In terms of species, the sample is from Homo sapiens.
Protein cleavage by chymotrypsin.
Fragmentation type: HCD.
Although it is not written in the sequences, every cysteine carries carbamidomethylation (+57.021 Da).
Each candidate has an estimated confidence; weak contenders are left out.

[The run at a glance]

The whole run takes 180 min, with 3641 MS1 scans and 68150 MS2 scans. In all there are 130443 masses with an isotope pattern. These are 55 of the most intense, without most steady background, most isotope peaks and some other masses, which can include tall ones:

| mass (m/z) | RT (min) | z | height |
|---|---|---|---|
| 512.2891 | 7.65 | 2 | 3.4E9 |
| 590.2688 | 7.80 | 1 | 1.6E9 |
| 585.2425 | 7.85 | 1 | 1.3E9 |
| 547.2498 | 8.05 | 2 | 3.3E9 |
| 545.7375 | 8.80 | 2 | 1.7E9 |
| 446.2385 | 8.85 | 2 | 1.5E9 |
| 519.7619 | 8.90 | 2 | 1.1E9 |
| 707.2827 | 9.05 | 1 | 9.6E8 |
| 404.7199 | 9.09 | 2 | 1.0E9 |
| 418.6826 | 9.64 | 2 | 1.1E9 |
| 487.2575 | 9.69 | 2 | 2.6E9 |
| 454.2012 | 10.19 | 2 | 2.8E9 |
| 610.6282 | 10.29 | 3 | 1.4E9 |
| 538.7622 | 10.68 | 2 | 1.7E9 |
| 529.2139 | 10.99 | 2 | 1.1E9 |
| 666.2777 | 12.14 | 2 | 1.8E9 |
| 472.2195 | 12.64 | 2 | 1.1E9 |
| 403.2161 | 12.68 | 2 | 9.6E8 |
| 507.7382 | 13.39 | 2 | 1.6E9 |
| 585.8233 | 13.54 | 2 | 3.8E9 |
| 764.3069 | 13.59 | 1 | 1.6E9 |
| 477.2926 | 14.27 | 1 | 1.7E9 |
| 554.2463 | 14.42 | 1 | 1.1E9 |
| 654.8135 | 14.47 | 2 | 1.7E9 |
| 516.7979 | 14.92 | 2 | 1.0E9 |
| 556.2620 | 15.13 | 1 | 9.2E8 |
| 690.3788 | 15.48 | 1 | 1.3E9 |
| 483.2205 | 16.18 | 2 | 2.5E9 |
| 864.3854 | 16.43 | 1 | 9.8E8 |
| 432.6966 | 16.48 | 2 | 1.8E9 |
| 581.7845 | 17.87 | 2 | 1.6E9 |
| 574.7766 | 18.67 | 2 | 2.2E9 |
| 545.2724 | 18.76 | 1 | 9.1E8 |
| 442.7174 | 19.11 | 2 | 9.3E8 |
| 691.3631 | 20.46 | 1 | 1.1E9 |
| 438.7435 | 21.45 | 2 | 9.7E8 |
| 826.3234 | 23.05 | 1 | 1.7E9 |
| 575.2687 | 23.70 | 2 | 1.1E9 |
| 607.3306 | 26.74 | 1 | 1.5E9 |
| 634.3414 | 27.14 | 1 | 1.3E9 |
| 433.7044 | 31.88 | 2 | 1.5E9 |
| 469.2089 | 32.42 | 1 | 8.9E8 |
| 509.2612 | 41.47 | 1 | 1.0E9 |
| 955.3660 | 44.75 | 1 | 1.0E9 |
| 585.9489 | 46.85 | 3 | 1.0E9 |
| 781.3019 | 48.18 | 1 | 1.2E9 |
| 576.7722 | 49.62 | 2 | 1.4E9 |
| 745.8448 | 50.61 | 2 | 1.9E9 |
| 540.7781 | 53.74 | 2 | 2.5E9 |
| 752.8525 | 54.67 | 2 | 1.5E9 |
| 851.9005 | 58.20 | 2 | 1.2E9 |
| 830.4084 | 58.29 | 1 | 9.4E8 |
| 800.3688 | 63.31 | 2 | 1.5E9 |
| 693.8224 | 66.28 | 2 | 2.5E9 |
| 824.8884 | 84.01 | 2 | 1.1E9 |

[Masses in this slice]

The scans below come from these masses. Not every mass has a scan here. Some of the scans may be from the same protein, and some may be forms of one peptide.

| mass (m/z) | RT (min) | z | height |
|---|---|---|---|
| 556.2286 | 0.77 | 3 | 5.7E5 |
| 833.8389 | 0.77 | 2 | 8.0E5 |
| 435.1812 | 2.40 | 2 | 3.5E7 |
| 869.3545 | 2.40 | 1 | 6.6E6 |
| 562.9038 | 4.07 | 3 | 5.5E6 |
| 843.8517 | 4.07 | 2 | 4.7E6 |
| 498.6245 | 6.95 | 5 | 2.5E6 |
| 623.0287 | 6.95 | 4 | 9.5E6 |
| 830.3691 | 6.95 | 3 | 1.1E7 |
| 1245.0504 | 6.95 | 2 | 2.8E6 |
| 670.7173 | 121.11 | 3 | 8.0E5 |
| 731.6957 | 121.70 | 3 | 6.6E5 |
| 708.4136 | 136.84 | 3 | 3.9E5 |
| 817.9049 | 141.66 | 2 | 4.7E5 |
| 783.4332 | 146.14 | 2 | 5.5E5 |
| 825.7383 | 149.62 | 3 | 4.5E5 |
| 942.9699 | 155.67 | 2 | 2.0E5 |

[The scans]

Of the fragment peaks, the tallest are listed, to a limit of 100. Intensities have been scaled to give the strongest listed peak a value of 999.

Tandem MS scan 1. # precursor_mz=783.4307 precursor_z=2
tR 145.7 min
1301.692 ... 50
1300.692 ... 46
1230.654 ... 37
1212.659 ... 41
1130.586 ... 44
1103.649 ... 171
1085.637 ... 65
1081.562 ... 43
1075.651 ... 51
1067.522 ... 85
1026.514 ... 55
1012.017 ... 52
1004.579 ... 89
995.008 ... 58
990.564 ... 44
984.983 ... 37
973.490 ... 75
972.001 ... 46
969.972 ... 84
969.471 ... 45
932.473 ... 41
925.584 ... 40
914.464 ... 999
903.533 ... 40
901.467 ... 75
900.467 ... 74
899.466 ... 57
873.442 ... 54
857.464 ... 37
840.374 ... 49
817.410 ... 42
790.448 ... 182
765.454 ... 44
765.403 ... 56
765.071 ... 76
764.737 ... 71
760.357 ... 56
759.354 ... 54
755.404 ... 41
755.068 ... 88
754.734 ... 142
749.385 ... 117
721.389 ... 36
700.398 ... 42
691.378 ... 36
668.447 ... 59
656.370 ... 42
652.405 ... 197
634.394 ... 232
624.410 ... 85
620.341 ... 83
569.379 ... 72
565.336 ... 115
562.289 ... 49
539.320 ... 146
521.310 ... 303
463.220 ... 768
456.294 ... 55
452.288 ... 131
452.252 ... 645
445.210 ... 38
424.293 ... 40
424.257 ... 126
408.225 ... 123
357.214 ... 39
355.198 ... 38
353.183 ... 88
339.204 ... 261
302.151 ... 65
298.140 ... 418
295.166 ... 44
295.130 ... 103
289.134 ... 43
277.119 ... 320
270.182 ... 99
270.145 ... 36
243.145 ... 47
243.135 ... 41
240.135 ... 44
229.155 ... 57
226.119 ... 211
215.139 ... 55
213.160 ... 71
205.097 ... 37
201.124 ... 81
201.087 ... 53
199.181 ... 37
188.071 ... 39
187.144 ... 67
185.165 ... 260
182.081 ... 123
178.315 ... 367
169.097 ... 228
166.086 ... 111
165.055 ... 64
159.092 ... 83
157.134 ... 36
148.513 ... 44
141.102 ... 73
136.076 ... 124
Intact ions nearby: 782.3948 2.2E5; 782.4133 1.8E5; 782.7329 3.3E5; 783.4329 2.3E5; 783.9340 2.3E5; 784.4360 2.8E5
Marked peaks: y1 (166.086), b2 (201.124), y2-H2O (277.119), y2 (295.130), int. PAE (298.140), int. LPQ (339.204), int. PPSA (353.183), int. PSAV (355.198), y4-H2O (445.210), int. PPSAV (452.252), int. LPQL (452.288), y4 (463.220), b5-H2O (521.310), b5 (539.320), y5 (562.289), int. PQLPPS (620.341), a6 (624.410), b6-H2O (634.394), b6 (652.405), y8 (817.410), y9 (914.464), b10 (1004.579), a11 (1075.651), b11-H2O (1085.637), b11 (1103.649)
Sequences that fit:
#1 ISLPQLPPSAVPAEF, confident, 98%
Protein: Tissue alpha-L-fucosidase (FUCA1, P04066)

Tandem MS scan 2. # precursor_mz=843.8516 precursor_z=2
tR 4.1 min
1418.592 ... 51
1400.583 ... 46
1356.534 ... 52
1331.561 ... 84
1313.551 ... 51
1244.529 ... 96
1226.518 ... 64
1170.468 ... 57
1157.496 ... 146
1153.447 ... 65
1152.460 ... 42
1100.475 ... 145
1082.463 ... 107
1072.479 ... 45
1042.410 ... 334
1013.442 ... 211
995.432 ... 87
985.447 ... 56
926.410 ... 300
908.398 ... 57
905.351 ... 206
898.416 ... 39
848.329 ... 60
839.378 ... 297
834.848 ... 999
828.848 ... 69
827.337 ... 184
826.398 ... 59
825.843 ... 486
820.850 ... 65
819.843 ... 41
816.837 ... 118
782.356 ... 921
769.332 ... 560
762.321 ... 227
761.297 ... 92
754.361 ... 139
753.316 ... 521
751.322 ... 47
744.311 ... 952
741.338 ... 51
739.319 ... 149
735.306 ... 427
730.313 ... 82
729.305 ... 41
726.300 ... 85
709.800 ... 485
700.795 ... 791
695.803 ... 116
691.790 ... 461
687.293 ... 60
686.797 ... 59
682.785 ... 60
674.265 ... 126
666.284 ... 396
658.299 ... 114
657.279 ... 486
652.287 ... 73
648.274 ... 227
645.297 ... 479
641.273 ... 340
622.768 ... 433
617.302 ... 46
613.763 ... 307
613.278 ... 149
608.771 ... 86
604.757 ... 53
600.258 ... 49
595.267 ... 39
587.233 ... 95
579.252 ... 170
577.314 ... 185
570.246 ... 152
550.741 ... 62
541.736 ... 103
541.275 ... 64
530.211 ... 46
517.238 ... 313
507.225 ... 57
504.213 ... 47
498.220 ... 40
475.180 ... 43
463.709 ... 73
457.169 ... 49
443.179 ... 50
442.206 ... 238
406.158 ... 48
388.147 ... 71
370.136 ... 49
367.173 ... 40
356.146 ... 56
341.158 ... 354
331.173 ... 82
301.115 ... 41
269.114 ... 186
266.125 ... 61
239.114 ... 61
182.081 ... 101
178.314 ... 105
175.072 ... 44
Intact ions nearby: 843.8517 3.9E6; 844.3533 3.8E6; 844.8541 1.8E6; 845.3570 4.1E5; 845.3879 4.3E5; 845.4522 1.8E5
Marked peaks: b2 (175.072), y1 (182.081), int. QH (266.125), y2 (269.114), b3 (331.173), y3 (356.146), y4 (443.179), b9 2+ (463.709), b10-H2O 2+ (498.220), b10 2+ (507.225), b5 (517.238), y5 (530.211), b11-H2O 2+ (541.736), b11 2+ (550.741), b12-H2O 2+ (570.246), b12 2+ (579.252), y6 (587.233), b13-H2O 2+ (613.763), a6 (617.302), b13 2+ (622.768), b6 (645.297), b14-H2O 2+ (657.279), b14 2+ (666.284), y7 (674.265), b15-H2O 2+ (700.795), b15 2+ (709.800), b16-H2O 2+ (744.311), b16 2+ (753.316), a7 (754.361), y8 (761.297), b7 (782.356), precursor-H2O 2+ (834.848), b8 (839.378), y9 (848.329), a9 (898.416), y10 (905.351), b9-H2O (908.398), b9 (926.410), a10 (985.447), b10-H2O (995.432), b10 (1013.442), y11 (1042.410), a11 (1072.479), b11-H2O (1082.463), b11 (1100.475), y12-H2O (1152.460), y12-NH3 (1153.447), b12 (1157.496), y12 (1170.468), b13-H2O (1226.518), b13 (1244.529), b14-H2O (1313.551), b14 (1331.561), y14 (1356.534), b15-H2O (1400.583), b15 (1418.592)
Sequences that fit:
#1 SSRGEQHGSSSGSSSSY, confident, 99%
Protein: Hornerin (HRNR, Q86YZ3), a common contaminant

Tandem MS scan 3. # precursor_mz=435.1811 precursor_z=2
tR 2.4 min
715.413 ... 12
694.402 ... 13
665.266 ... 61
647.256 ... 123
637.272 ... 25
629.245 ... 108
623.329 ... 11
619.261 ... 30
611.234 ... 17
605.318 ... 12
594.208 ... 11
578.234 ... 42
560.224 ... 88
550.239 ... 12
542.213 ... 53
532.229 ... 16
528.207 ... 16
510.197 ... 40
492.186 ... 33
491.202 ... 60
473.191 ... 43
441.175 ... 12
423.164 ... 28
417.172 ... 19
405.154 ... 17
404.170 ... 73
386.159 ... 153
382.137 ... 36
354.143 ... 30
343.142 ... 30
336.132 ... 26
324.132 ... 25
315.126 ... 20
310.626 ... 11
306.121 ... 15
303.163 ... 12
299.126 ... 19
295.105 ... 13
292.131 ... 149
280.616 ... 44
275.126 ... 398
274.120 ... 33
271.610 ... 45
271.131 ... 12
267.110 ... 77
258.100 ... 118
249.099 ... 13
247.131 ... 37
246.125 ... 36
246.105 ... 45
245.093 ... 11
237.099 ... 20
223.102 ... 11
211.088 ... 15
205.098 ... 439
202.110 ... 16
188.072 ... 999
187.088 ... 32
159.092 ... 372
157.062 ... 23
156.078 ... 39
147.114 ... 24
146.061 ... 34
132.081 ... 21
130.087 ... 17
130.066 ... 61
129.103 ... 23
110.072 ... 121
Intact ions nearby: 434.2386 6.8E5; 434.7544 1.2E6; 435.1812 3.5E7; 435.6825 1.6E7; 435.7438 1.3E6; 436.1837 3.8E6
Marked peaks: imm(H) (110.072), imm(W) (159.092), y1-H2O (187.088), y1 (205.098), b4-H2O 2+ (237.099), b4 2+ (246.105), a2 (247.131), int. HE-H2O (249.099), int. HE (267.110), y2-H2O (274.120), b2 (275.126), b5-H2O 2+ (280.616), y2 (292.131), b6-H2O 2+ (324.132), int. HES-H2O (336.132), int. HES (354.143), b3-H2O (386.159), b3 (404.170), int. HESS (441.175), b4-H2O (473.191), b4 (491.202), a5 (550.239), b5-H2O (560.224), b5 (578.234), a6 (637.272), b6-H2O (647.256), b6 (665.266)
Sequences that fit:
#1 HHESSSW, confident, 99%
Protein: Hornerin (HRNR, Q86YZ3), a common contaminant

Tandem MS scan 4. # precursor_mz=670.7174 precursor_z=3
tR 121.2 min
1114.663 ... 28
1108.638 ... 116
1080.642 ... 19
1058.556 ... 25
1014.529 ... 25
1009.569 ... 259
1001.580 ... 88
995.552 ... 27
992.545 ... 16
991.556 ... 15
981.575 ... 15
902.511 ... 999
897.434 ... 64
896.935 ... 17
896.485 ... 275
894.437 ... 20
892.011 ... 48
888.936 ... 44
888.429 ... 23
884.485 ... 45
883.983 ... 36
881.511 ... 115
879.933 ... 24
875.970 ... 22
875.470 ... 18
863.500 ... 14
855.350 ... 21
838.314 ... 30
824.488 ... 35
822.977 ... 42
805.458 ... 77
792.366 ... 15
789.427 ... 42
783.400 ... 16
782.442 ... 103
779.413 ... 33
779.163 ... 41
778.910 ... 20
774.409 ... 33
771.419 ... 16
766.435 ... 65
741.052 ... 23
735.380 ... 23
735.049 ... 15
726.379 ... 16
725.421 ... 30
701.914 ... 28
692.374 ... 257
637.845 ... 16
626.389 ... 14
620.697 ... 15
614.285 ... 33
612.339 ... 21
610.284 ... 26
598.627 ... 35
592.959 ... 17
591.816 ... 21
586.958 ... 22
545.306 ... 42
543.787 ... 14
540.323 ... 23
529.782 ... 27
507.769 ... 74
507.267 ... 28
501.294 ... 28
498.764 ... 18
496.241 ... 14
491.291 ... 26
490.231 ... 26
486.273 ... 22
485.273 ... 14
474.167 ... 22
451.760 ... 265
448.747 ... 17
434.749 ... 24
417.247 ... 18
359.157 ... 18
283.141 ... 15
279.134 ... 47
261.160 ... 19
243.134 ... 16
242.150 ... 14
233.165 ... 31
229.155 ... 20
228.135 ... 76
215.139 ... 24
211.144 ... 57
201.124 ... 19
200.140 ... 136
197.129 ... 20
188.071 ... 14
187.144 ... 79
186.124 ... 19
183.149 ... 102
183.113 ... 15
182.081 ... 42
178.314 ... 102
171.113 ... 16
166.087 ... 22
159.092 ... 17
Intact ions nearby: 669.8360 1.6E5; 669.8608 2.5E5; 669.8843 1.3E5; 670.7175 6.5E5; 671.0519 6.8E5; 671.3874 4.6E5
Marked peaks: int. IG (171.113), int. PI-CO (183.149), int. VP (197.129), a2 (200.140), int. PI (211.144), b2 (228.135), int. IF-CO (233.165), int. IF (261.160), y3 (417.247), b9 2+ (448.747), y7 2+ (451.760), int. PIFQ (486.273), y8 2+ (501.294), y4 (545.306), int. PTKDGL (612.339), y5 (692.374), b7 (726.379), int. PIFQER (771.419), b8 (783.400), y6 (805.458), y15 2+ (863.500), y16 2+ (892.011), b9 (896.485), y7 (902.511), a10 (981.575), b10-H2O (991.556), b10-NH3 (992.545), y8 (1001.580), b10 (1009.569), a11 (1080.642), b11 (1108.638), y9 (1114.663)
Sequences that fit:
#1 NIGPTKDGLIVPIFQERL, confident, 99%
Protein: Tissue alpha-L-fucosidase (FUCA1, P04066)

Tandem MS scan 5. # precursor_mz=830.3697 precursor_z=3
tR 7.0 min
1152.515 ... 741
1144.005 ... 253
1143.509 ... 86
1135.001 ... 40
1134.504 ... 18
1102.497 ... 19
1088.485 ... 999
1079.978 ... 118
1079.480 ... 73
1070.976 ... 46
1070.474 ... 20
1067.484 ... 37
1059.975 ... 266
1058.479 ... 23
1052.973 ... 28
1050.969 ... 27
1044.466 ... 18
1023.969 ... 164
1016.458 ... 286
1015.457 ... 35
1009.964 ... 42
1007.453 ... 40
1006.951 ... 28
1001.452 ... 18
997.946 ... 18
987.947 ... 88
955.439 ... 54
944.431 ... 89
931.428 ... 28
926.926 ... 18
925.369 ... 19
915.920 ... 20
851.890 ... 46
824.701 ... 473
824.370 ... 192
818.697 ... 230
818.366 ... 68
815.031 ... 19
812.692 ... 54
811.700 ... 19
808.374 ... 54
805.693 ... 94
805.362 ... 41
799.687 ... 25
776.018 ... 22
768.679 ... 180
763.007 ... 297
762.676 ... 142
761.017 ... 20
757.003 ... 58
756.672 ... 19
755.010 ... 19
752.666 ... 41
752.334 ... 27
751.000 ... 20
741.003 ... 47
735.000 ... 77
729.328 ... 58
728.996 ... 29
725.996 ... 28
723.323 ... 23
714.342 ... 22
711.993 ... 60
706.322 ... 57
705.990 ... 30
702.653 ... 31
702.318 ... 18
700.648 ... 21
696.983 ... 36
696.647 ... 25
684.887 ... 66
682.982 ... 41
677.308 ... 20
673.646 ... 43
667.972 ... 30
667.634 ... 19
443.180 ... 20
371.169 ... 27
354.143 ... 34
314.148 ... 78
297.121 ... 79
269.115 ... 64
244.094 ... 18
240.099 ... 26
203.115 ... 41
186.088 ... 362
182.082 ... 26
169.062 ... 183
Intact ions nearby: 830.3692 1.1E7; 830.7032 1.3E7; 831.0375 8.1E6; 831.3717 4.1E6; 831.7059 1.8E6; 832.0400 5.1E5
Marked peaks: b2-NH3 (169.062), y1 (182.082), b2 (186.088), y2 (269.115), b3-NH3 (297.121), b3 (314.148), b4-NH3 (354.143), b4 (371.169), y4 (443.180), b15 2+ (714.342), y23 3+ (725.996), y24 3+ (768.679), y16 2+ (808.374), precursor-H2O 3+ (824.370), precursor-NH3 3+ (824.701), y17 2+ (851.890), y18 2+ (915.920), y10 (925.369), b20 2+ (926.926), y19 2+ (944.431), b21 2+ (955.439), y20 2+ (987.947), y21-H2O 2+ (1007.453), b22-NH3 2+ (1015.457), y21 2+ (1016.458), b22 2+ (1023.969), y22-H2O 2+ (1050.969), b23-H2O 2+ (1058.479), y22 2+ (1059.975), b23 2+ (1067.484), y23-H2O 2+ (1079.480), y23-NH3 2+ (1079.978), y23 2+ (1088.485), b24-NH3 2+ (1102.497), y24-H2O 2+ (1143.509), y24-NH3 2+ (1144.005), y24 2+ (1152.515)
Sequences that fit:
#1 GQQGSGSGQSPSRGRHGSGSGHSSSY, confident, 99%
Protein: Hornerin (HRNR, Q86YZ3), a common contaminant

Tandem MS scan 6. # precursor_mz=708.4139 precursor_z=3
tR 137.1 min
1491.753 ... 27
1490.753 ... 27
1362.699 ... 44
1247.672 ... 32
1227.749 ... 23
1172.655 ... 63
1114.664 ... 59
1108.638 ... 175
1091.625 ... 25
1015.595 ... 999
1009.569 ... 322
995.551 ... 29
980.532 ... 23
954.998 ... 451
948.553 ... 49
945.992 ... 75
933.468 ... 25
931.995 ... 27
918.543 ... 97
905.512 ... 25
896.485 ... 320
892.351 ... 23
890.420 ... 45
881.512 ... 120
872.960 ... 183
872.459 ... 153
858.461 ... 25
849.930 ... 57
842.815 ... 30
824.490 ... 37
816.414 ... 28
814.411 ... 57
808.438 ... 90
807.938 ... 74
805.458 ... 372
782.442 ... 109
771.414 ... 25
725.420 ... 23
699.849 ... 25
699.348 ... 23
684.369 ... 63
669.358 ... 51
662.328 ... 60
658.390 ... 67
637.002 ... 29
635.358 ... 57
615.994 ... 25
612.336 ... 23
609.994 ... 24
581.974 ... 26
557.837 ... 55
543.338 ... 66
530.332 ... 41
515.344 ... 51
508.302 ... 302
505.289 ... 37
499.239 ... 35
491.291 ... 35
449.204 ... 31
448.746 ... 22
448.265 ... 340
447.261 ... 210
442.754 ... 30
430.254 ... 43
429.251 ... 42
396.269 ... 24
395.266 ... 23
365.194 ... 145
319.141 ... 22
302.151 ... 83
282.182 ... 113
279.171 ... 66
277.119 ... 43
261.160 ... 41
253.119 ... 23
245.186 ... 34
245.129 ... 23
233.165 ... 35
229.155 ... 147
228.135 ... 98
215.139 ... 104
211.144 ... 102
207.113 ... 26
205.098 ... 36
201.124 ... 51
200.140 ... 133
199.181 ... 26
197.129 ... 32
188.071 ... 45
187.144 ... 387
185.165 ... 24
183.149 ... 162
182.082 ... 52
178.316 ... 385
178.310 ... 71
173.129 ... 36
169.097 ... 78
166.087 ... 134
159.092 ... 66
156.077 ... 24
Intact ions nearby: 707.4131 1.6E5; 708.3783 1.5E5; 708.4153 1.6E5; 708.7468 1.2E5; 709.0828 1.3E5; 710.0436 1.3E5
Compared with scan 4, this peptide measures about 113.09 Da heavier. The peaks in common include that scan's b2, b9, b9 2+, b10 and b11. Moved by the same mass: that scan's y3 to 530.332 (y4 here), y4 to 658.390 (y5 here), y5 to 805.458 (y6 here), y6 to 918.543 (y7 here), y7 to 1015.595 (y8 here).
Marked peaks: a2 (200.140), b2 (228.135), y2 (245.186), b9 2+ (448.746), b10 2+ (505.289), y8 2+ (508.302), y4 (530.332), y9 2+ (557.837), int. PTKDGL (612.336), y5 (658.390), int. PIFQER (771.414), y6 (805.458), b9 (896.485), y7 (918.543), y17 2+ (948.553), b10 (1009.569), y8 (1015.595), b11 (1108.638), y9 (1114.664), y10 (1227.749)
Sequences that fit:
#1 NIGPTKDGLIVPIFQERLL, confident, 99%
Protein: Tissue alpha-L-fucosidase (FUCA1, P04066)

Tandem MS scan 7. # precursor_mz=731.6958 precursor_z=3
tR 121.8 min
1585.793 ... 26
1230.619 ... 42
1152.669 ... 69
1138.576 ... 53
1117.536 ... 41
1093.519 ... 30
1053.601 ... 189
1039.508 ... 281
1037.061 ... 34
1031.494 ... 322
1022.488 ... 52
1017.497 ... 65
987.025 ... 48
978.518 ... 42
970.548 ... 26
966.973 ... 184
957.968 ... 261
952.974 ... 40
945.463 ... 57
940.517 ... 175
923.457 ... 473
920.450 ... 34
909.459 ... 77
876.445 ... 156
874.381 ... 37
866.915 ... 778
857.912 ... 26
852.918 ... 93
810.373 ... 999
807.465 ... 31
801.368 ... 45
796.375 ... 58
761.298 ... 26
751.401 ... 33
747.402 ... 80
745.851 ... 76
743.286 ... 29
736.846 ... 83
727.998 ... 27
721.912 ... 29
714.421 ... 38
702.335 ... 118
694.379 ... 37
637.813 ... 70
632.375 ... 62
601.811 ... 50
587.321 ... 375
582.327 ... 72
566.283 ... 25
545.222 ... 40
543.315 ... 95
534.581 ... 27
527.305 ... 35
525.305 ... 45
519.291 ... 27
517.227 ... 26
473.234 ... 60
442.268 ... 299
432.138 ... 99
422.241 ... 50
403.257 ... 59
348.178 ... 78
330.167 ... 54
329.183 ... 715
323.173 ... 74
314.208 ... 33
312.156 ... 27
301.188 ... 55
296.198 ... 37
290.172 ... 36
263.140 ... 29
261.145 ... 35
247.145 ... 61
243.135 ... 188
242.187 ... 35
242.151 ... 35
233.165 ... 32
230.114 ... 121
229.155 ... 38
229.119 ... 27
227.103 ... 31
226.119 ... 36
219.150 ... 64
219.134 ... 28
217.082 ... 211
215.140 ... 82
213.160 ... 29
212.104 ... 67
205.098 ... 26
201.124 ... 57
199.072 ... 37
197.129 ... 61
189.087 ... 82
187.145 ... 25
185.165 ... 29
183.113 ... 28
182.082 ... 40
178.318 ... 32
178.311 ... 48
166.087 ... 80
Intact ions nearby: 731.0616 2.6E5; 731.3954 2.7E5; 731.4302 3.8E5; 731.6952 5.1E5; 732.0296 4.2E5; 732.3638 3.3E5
Marked peaks: int. LS-H2O (183.113), int. ES-CO (189.087), int. ES-H2O (199.072), int. LS (201.124), int. ES (217.082), y2-H2O (243.135), y2 (261.145), int. IIS-H2O (296.198), int. IIS (314.208), y3-H2O (330.167), y3 (348.178), b8 2+ (473.234), b11 2+ (637.813), b12 2+ (702.335), b13-H2O 2+ (736.846), b13 2+ (745.851), b14-H2O 2+ (801.368), b14 2+ (810.373), b15-H2O 2+ (857.912), b15 2+ (866.915), b16 2+ (923.457), b8 (945.463), b17-H2O 2+ (957.968), b17 2+ (966.973), b18-H2O 2+ (1022.488), b18 2+ (1031.494), y11-H2O (1230.619)
Sequences that fit:
#1 RRDMALSDVTEESEIISEL, confident, 99%
Protein: Tissue alpha-L-fucosidase (FUCA1, P04066)

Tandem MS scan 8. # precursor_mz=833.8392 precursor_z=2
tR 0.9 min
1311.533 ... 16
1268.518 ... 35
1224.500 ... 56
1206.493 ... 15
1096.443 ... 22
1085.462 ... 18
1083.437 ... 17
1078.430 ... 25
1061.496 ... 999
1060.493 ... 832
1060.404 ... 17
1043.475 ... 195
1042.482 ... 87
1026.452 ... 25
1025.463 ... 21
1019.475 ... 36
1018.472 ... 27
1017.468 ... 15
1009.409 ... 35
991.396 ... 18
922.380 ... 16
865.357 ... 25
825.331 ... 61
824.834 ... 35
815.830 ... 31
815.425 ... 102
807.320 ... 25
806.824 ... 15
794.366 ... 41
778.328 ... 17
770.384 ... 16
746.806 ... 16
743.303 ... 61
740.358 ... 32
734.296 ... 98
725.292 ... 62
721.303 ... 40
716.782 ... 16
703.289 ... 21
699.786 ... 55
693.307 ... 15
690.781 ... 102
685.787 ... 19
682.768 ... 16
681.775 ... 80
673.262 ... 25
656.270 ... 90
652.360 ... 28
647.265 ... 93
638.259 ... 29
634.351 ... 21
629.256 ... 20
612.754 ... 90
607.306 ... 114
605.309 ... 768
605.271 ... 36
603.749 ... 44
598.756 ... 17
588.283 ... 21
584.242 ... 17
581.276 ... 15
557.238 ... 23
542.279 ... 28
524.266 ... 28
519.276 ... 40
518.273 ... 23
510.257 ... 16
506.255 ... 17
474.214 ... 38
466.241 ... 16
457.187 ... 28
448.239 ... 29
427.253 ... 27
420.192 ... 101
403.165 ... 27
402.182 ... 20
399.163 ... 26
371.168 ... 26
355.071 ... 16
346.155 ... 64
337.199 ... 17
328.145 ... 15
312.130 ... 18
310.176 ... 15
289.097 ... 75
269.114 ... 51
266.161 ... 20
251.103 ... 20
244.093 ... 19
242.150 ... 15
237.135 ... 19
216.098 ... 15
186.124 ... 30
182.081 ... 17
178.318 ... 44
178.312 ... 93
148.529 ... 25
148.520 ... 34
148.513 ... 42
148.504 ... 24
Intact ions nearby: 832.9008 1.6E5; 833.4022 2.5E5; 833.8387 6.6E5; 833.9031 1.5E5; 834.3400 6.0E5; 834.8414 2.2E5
Marked peaks: y1 (182.081), b3-H2O (244.093), y2-H2O (251.103), y2 (269.114), int. SSH (312.130), a4 (371.168), b4 (399.163), b6 (584.242), b13-H2O 2+ (603.749), b13 2+ (612.754), b14-H2O 2+ (647.265), b14 2+ (656.270), b15-H2O 2+ (690.781), a7 (693.307), b15 2+ (699.786), y14 2+ (703.289), b7 (721.303), b16-H2O 2+ (734.296), b16 2+ (743.303), y15 2+ (746.806), b8 (778.328), precursor-H2O 2+ (824.834), precursor-NH3 2+ (825.331), b9 (865.357), b10 (922.380), b11-H2O (991.396), b11 (1009.409), b12-H2O (1078.430), y11 (1083.437), b12 (1096.443), b13-H2O (1206.493), b13 (1224.500), y13 (1268.518), b14 (1311.533)
Sequences that fit:
#1 SSSHGQHGSGSSQSSSY, confident, 99%
Protein: Hornerin (HRNR, Q86YZ3), a common contaminant

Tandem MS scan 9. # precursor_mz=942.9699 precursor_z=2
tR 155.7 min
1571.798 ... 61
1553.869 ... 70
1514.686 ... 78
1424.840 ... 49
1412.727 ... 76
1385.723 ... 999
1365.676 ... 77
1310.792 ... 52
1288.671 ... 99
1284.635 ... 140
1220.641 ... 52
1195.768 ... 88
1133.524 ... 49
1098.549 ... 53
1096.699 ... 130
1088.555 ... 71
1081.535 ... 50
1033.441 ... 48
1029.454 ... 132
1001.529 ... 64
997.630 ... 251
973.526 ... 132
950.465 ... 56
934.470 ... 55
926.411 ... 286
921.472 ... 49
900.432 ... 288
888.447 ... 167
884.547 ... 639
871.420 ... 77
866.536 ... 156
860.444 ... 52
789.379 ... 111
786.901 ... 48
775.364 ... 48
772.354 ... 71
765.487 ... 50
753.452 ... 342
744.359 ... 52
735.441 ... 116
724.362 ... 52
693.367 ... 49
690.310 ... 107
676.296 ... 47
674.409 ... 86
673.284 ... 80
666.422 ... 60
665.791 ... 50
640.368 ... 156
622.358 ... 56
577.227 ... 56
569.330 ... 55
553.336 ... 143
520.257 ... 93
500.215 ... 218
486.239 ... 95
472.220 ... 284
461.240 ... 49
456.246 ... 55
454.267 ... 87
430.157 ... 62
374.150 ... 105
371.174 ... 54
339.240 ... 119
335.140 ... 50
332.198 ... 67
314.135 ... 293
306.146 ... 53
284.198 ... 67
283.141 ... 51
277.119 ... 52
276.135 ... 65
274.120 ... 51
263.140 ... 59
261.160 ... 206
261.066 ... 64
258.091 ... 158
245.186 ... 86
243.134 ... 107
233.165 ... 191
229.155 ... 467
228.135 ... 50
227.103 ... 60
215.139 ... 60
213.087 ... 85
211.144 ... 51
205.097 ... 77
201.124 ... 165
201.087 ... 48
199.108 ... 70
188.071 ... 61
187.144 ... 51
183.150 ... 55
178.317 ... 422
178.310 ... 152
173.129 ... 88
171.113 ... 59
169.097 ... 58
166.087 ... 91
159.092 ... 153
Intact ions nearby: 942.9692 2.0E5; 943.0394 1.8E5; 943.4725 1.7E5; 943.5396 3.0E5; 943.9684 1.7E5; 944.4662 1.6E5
Marked peaks: imm(W) (159.092), y1 (166.087), a2 (171.113), b2 (199.108), b3 (314.135), int. WPS (371.174), a4 (472.220), b4 (500.215), y4 (520.257), y12 2+ (693.367), y8 (973.526), y9 (1088.555), y11 (1288.671), b12 (1365.676), y12 (1385.723), y13 (1571.798)
Sequences that fit:
#1 TPDWPSLDSRPLPAWF, confident, 98%
Protein: Tissue alpha-L-fucosidase (FUCA1, P04066)
Apparently also in the isolation window: IFAENDVVIPLKDVSLL, 2+, precursor 943.04. Ions: y2 (245.186), b2 (261.160), b3 (332.198), b4 (461.240), y6 (674.409), b6 (690.310), b7 (789.379), y8 (884.547), b8 (888.447), y9 (997.630), b9 (1001.529), y10 (1096.699), y11 (1195.768), y12 (1310.792), y13 (1424.840), b14 (1553.869)

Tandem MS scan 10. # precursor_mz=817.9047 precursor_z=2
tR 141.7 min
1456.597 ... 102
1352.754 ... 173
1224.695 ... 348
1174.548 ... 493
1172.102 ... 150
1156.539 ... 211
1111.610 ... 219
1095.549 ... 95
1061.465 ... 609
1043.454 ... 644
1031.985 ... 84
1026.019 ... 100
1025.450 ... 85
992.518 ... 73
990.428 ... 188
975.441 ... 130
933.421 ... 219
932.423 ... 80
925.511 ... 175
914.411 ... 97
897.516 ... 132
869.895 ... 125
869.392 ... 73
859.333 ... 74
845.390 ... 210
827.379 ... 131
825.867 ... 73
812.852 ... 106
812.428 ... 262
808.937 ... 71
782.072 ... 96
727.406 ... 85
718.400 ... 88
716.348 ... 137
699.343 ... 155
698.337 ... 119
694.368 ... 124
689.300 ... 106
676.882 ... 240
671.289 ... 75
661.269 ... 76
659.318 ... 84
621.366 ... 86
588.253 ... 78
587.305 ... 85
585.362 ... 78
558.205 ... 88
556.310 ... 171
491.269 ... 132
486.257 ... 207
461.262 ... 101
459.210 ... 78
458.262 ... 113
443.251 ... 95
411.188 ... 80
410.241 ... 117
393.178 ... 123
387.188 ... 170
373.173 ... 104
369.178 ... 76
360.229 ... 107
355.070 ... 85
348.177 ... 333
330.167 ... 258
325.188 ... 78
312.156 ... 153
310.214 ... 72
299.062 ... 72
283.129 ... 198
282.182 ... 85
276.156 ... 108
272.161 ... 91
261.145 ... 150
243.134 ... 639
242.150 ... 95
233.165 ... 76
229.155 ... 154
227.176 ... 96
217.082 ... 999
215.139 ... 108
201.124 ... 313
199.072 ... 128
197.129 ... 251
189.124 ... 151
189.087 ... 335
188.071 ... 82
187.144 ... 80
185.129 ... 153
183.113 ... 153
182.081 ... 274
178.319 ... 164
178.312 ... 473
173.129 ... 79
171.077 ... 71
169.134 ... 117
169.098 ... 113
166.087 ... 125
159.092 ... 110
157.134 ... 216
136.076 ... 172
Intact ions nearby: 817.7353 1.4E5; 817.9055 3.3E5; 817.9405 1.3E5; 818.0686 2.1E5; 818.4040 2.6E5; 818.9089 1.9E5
Compared with scan 7, this peptide measures about 558.27 Da lighter. Recurring here: that scan's y2 and y3. Moved by the same mass: that scan's b8 to 387.188 (b4 here).
Marked peaks: a2 (157.134), b2 (185.129), y2-H2O (243.134), y2 (261.145), b3 (272.161), y3-H2O (330.167), y3 (348.177), b4-H2O (369.178), b4 (387.188), y4-H2O (443.251), a5 (458.262), int. VTEE (459.210), y4 (461.262), b5 (486.257), b6 (587.305), b7-H2O (698.337), b7 (716.348), b8-H2O (827.379), b8 (845.390), b9-H2O (914.411), b9 (932.423), b10-H2O (1043.454), b10 (1061.465), b11-H2O (1156.539), b11 (1174.548)
Sequences that fit:
#1 ALSDVTEESEIISEL, confident, 99%
Protein: Tissue alpha-L-fucosidase (FUCA1, P04066)

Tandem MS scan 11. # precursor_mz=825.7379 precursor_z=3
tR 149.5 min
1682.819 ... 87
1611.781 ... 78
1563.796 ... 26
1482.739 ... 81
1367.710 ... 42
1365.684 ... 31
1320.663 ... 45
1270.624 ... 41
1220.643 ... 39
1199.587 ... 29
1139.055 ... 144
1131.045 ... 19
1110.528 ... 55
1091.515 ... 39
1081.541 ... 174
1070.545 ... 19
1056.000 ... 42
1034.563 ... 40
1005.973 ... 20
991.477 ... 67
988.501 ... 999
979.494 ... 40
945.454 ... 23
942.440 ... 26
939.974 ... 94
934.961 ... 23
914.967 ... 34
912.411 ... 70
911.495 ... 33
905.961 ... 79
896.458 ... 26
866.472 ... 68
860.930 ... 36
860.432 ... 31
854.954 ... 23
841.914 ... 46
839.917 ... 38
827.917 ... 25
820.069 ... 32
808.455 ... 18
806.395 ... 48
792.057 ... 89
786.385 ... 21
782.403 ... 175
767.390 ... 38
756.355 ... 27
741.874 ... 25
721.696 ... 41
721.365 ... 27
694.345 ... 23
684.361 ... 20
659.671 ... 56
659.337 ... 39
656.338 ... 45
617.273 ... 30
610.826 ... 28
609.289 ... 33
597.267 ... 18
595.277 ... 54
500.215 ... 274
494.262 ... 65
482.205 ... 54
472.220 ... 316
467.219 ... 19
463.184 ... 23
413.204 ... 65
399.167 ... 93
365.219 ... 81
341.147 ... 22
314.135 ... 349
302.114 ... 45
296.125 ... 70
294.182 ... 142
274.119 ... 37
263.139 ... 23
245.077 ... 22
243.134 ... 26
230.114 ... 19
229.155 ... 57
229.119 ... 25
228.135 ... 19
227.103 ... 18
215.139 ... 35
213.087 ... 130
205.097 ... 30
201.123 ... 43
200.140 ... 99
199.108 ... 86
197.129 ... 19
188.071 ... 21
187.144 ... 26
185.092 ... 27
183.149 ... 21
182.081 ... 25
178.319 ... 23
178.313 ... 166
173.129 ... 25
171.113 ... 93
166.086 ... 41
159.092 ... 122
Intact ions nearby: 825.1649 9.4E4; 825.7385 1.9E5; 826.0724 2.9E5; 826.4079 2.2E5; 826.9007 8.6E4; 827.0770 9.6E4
Relative to scan 9, this peptide measures about 590.27 Da heavier. The peaks in common include scan 9's b2, b3, b4, b12 and y1. Shifted by that mass, divided by the ion's charge: scan 9's y4 to 1110.528 (y9 here), y8 to 1563.796 (y13 here), y12 2+ to 988.501 (y17 2+ here).
Marked peaks: imm(W) (159.092), y1 (166.086), a2 (171.113), int. SL-CO (173.129), int. PS (185.092), b2 (199.108), int. AK (200.140), int. SL (201.123), int. PD (213.087), int. LD (229.119), int. DE (245.077), int. DW-CO (274.119), y2 (294.182), b3-H2O (296.125), int. DW (302.114), b3 (314.135), y3 (365.219), int. PDW (399.167), int. PSLD (413.204), int. FDEA (463.184), a4 (472.220), b4-H2O (482.205), y4 (494.262), b4 (500.215), b5 (597.267), y5 (609.289), int. PAWFD (617.273), int. PSLDSR (656.338), y18 3+ (721.365), y18 3+ isotope (721.696), y6 (756.355), b14 2+ (767.390), y13 2+ (782.403), y20 3+ (792.057), precursor-NH3 3+ (820.069), y14 2+ (839.917), b15 2+ (860.432), b15 2+ isotope (860.930), y15 2+ (896.458), b8 (912.411), y16 2+ (939.974), y7 (942.440), y17-H2O 2+ (979.494), y17 2+ (988.501), b17 2+ (991.477), b18 2+ (1056.000), y18 2+ (1081.541), b19 2+ (1091.515), y9 (1110.528), y19 2+ (1139.055), y11 (1320.663), b12 (1365.684), y13 (1563.796)
Sequences that fit:
#1 TPDWPSLDSRPLPAWFDEAKF, confident, 99%
Protein: Tissue alpha-L-fucosidase (FUCA1, P04066)

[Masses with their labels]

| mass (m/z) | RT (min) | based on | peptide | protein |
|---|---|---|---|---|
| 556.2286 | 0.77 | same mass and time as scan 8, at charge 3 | SSSHGQHGSGSSQSSSY | HRNR, a contaminant |
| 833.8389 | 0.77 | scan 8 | SSSHGQHGSGSSQSSSY | HRNR, a contaminant |
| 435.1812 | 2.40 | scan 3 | HHESSSW | HRNR, a contaminant |
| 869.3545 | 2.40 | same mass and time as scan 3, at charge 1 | HHESSSW | HRNR, a contaminant |
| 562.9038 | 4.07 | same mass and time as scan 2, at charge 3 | SSRGEQHGSSSGSSSSY | HRNR, a contaminant |
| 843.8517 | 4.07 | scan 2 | SSRGEQHGSSSGSSSSY | HRNR, a contaminant |
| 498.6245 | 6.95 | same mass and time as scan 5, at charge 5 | GQQGSGSGQSPSRGRHGSGSGHSSSY | HRNR, a contaminant |
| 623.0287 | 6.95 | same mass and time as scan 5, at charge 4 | GQQGSGSGQSPSRGRHGSGSGHSSSY | HRNR, a contaminant |
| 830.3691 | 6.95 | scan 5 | GQQGSGSGQSPSRGRHGSGSGHSSSY | HRNR, a contaminant |
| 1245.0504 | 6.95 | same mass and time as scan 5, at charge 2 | GQQGSGSGQSPSRGRHGSGSGHSSSY | HRNR, a contaminant |
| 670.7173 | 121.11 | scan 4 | NIGPTKDGLIVPIFQERL | FUCA1 |
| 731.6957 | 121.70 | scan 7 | RRDMALSDVTEESEIISEL | FUCA1 |
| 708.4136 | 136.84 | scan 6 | NIGPTKDGLIVPIFQERLL | FUCA1 |
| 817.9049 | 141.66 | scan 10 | ALSDVTEESEIISEL | FUCA1 |
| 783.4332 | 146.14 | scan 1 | ISLPQLPPSAVPAEF | FUCA1 |
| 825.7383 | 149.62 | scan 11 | TPDWPSLDSRPLPAWFDEAKF | FUCA1 |
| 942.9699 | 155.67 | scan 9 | TPDWPSLDSRPLPAWF | FUCA1 |

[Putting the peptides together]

- Scans 1, 4, 6, 7, 9, 10 and 11: 7 peptides of Tissue alpha-L-fucosidase (FUCA1, P04066). These scans cover residues 38-58, 307-325, 338-356 and 442-456 of its 466 residues.
- Scans 2, 3, 5 and 8: 4 peptides of Hornerin (HRNR, Q86YZ3), a common contaminant. These scans cover residues 1403-1409, 1803-1845 and 1907-1923 of its 2850 residues.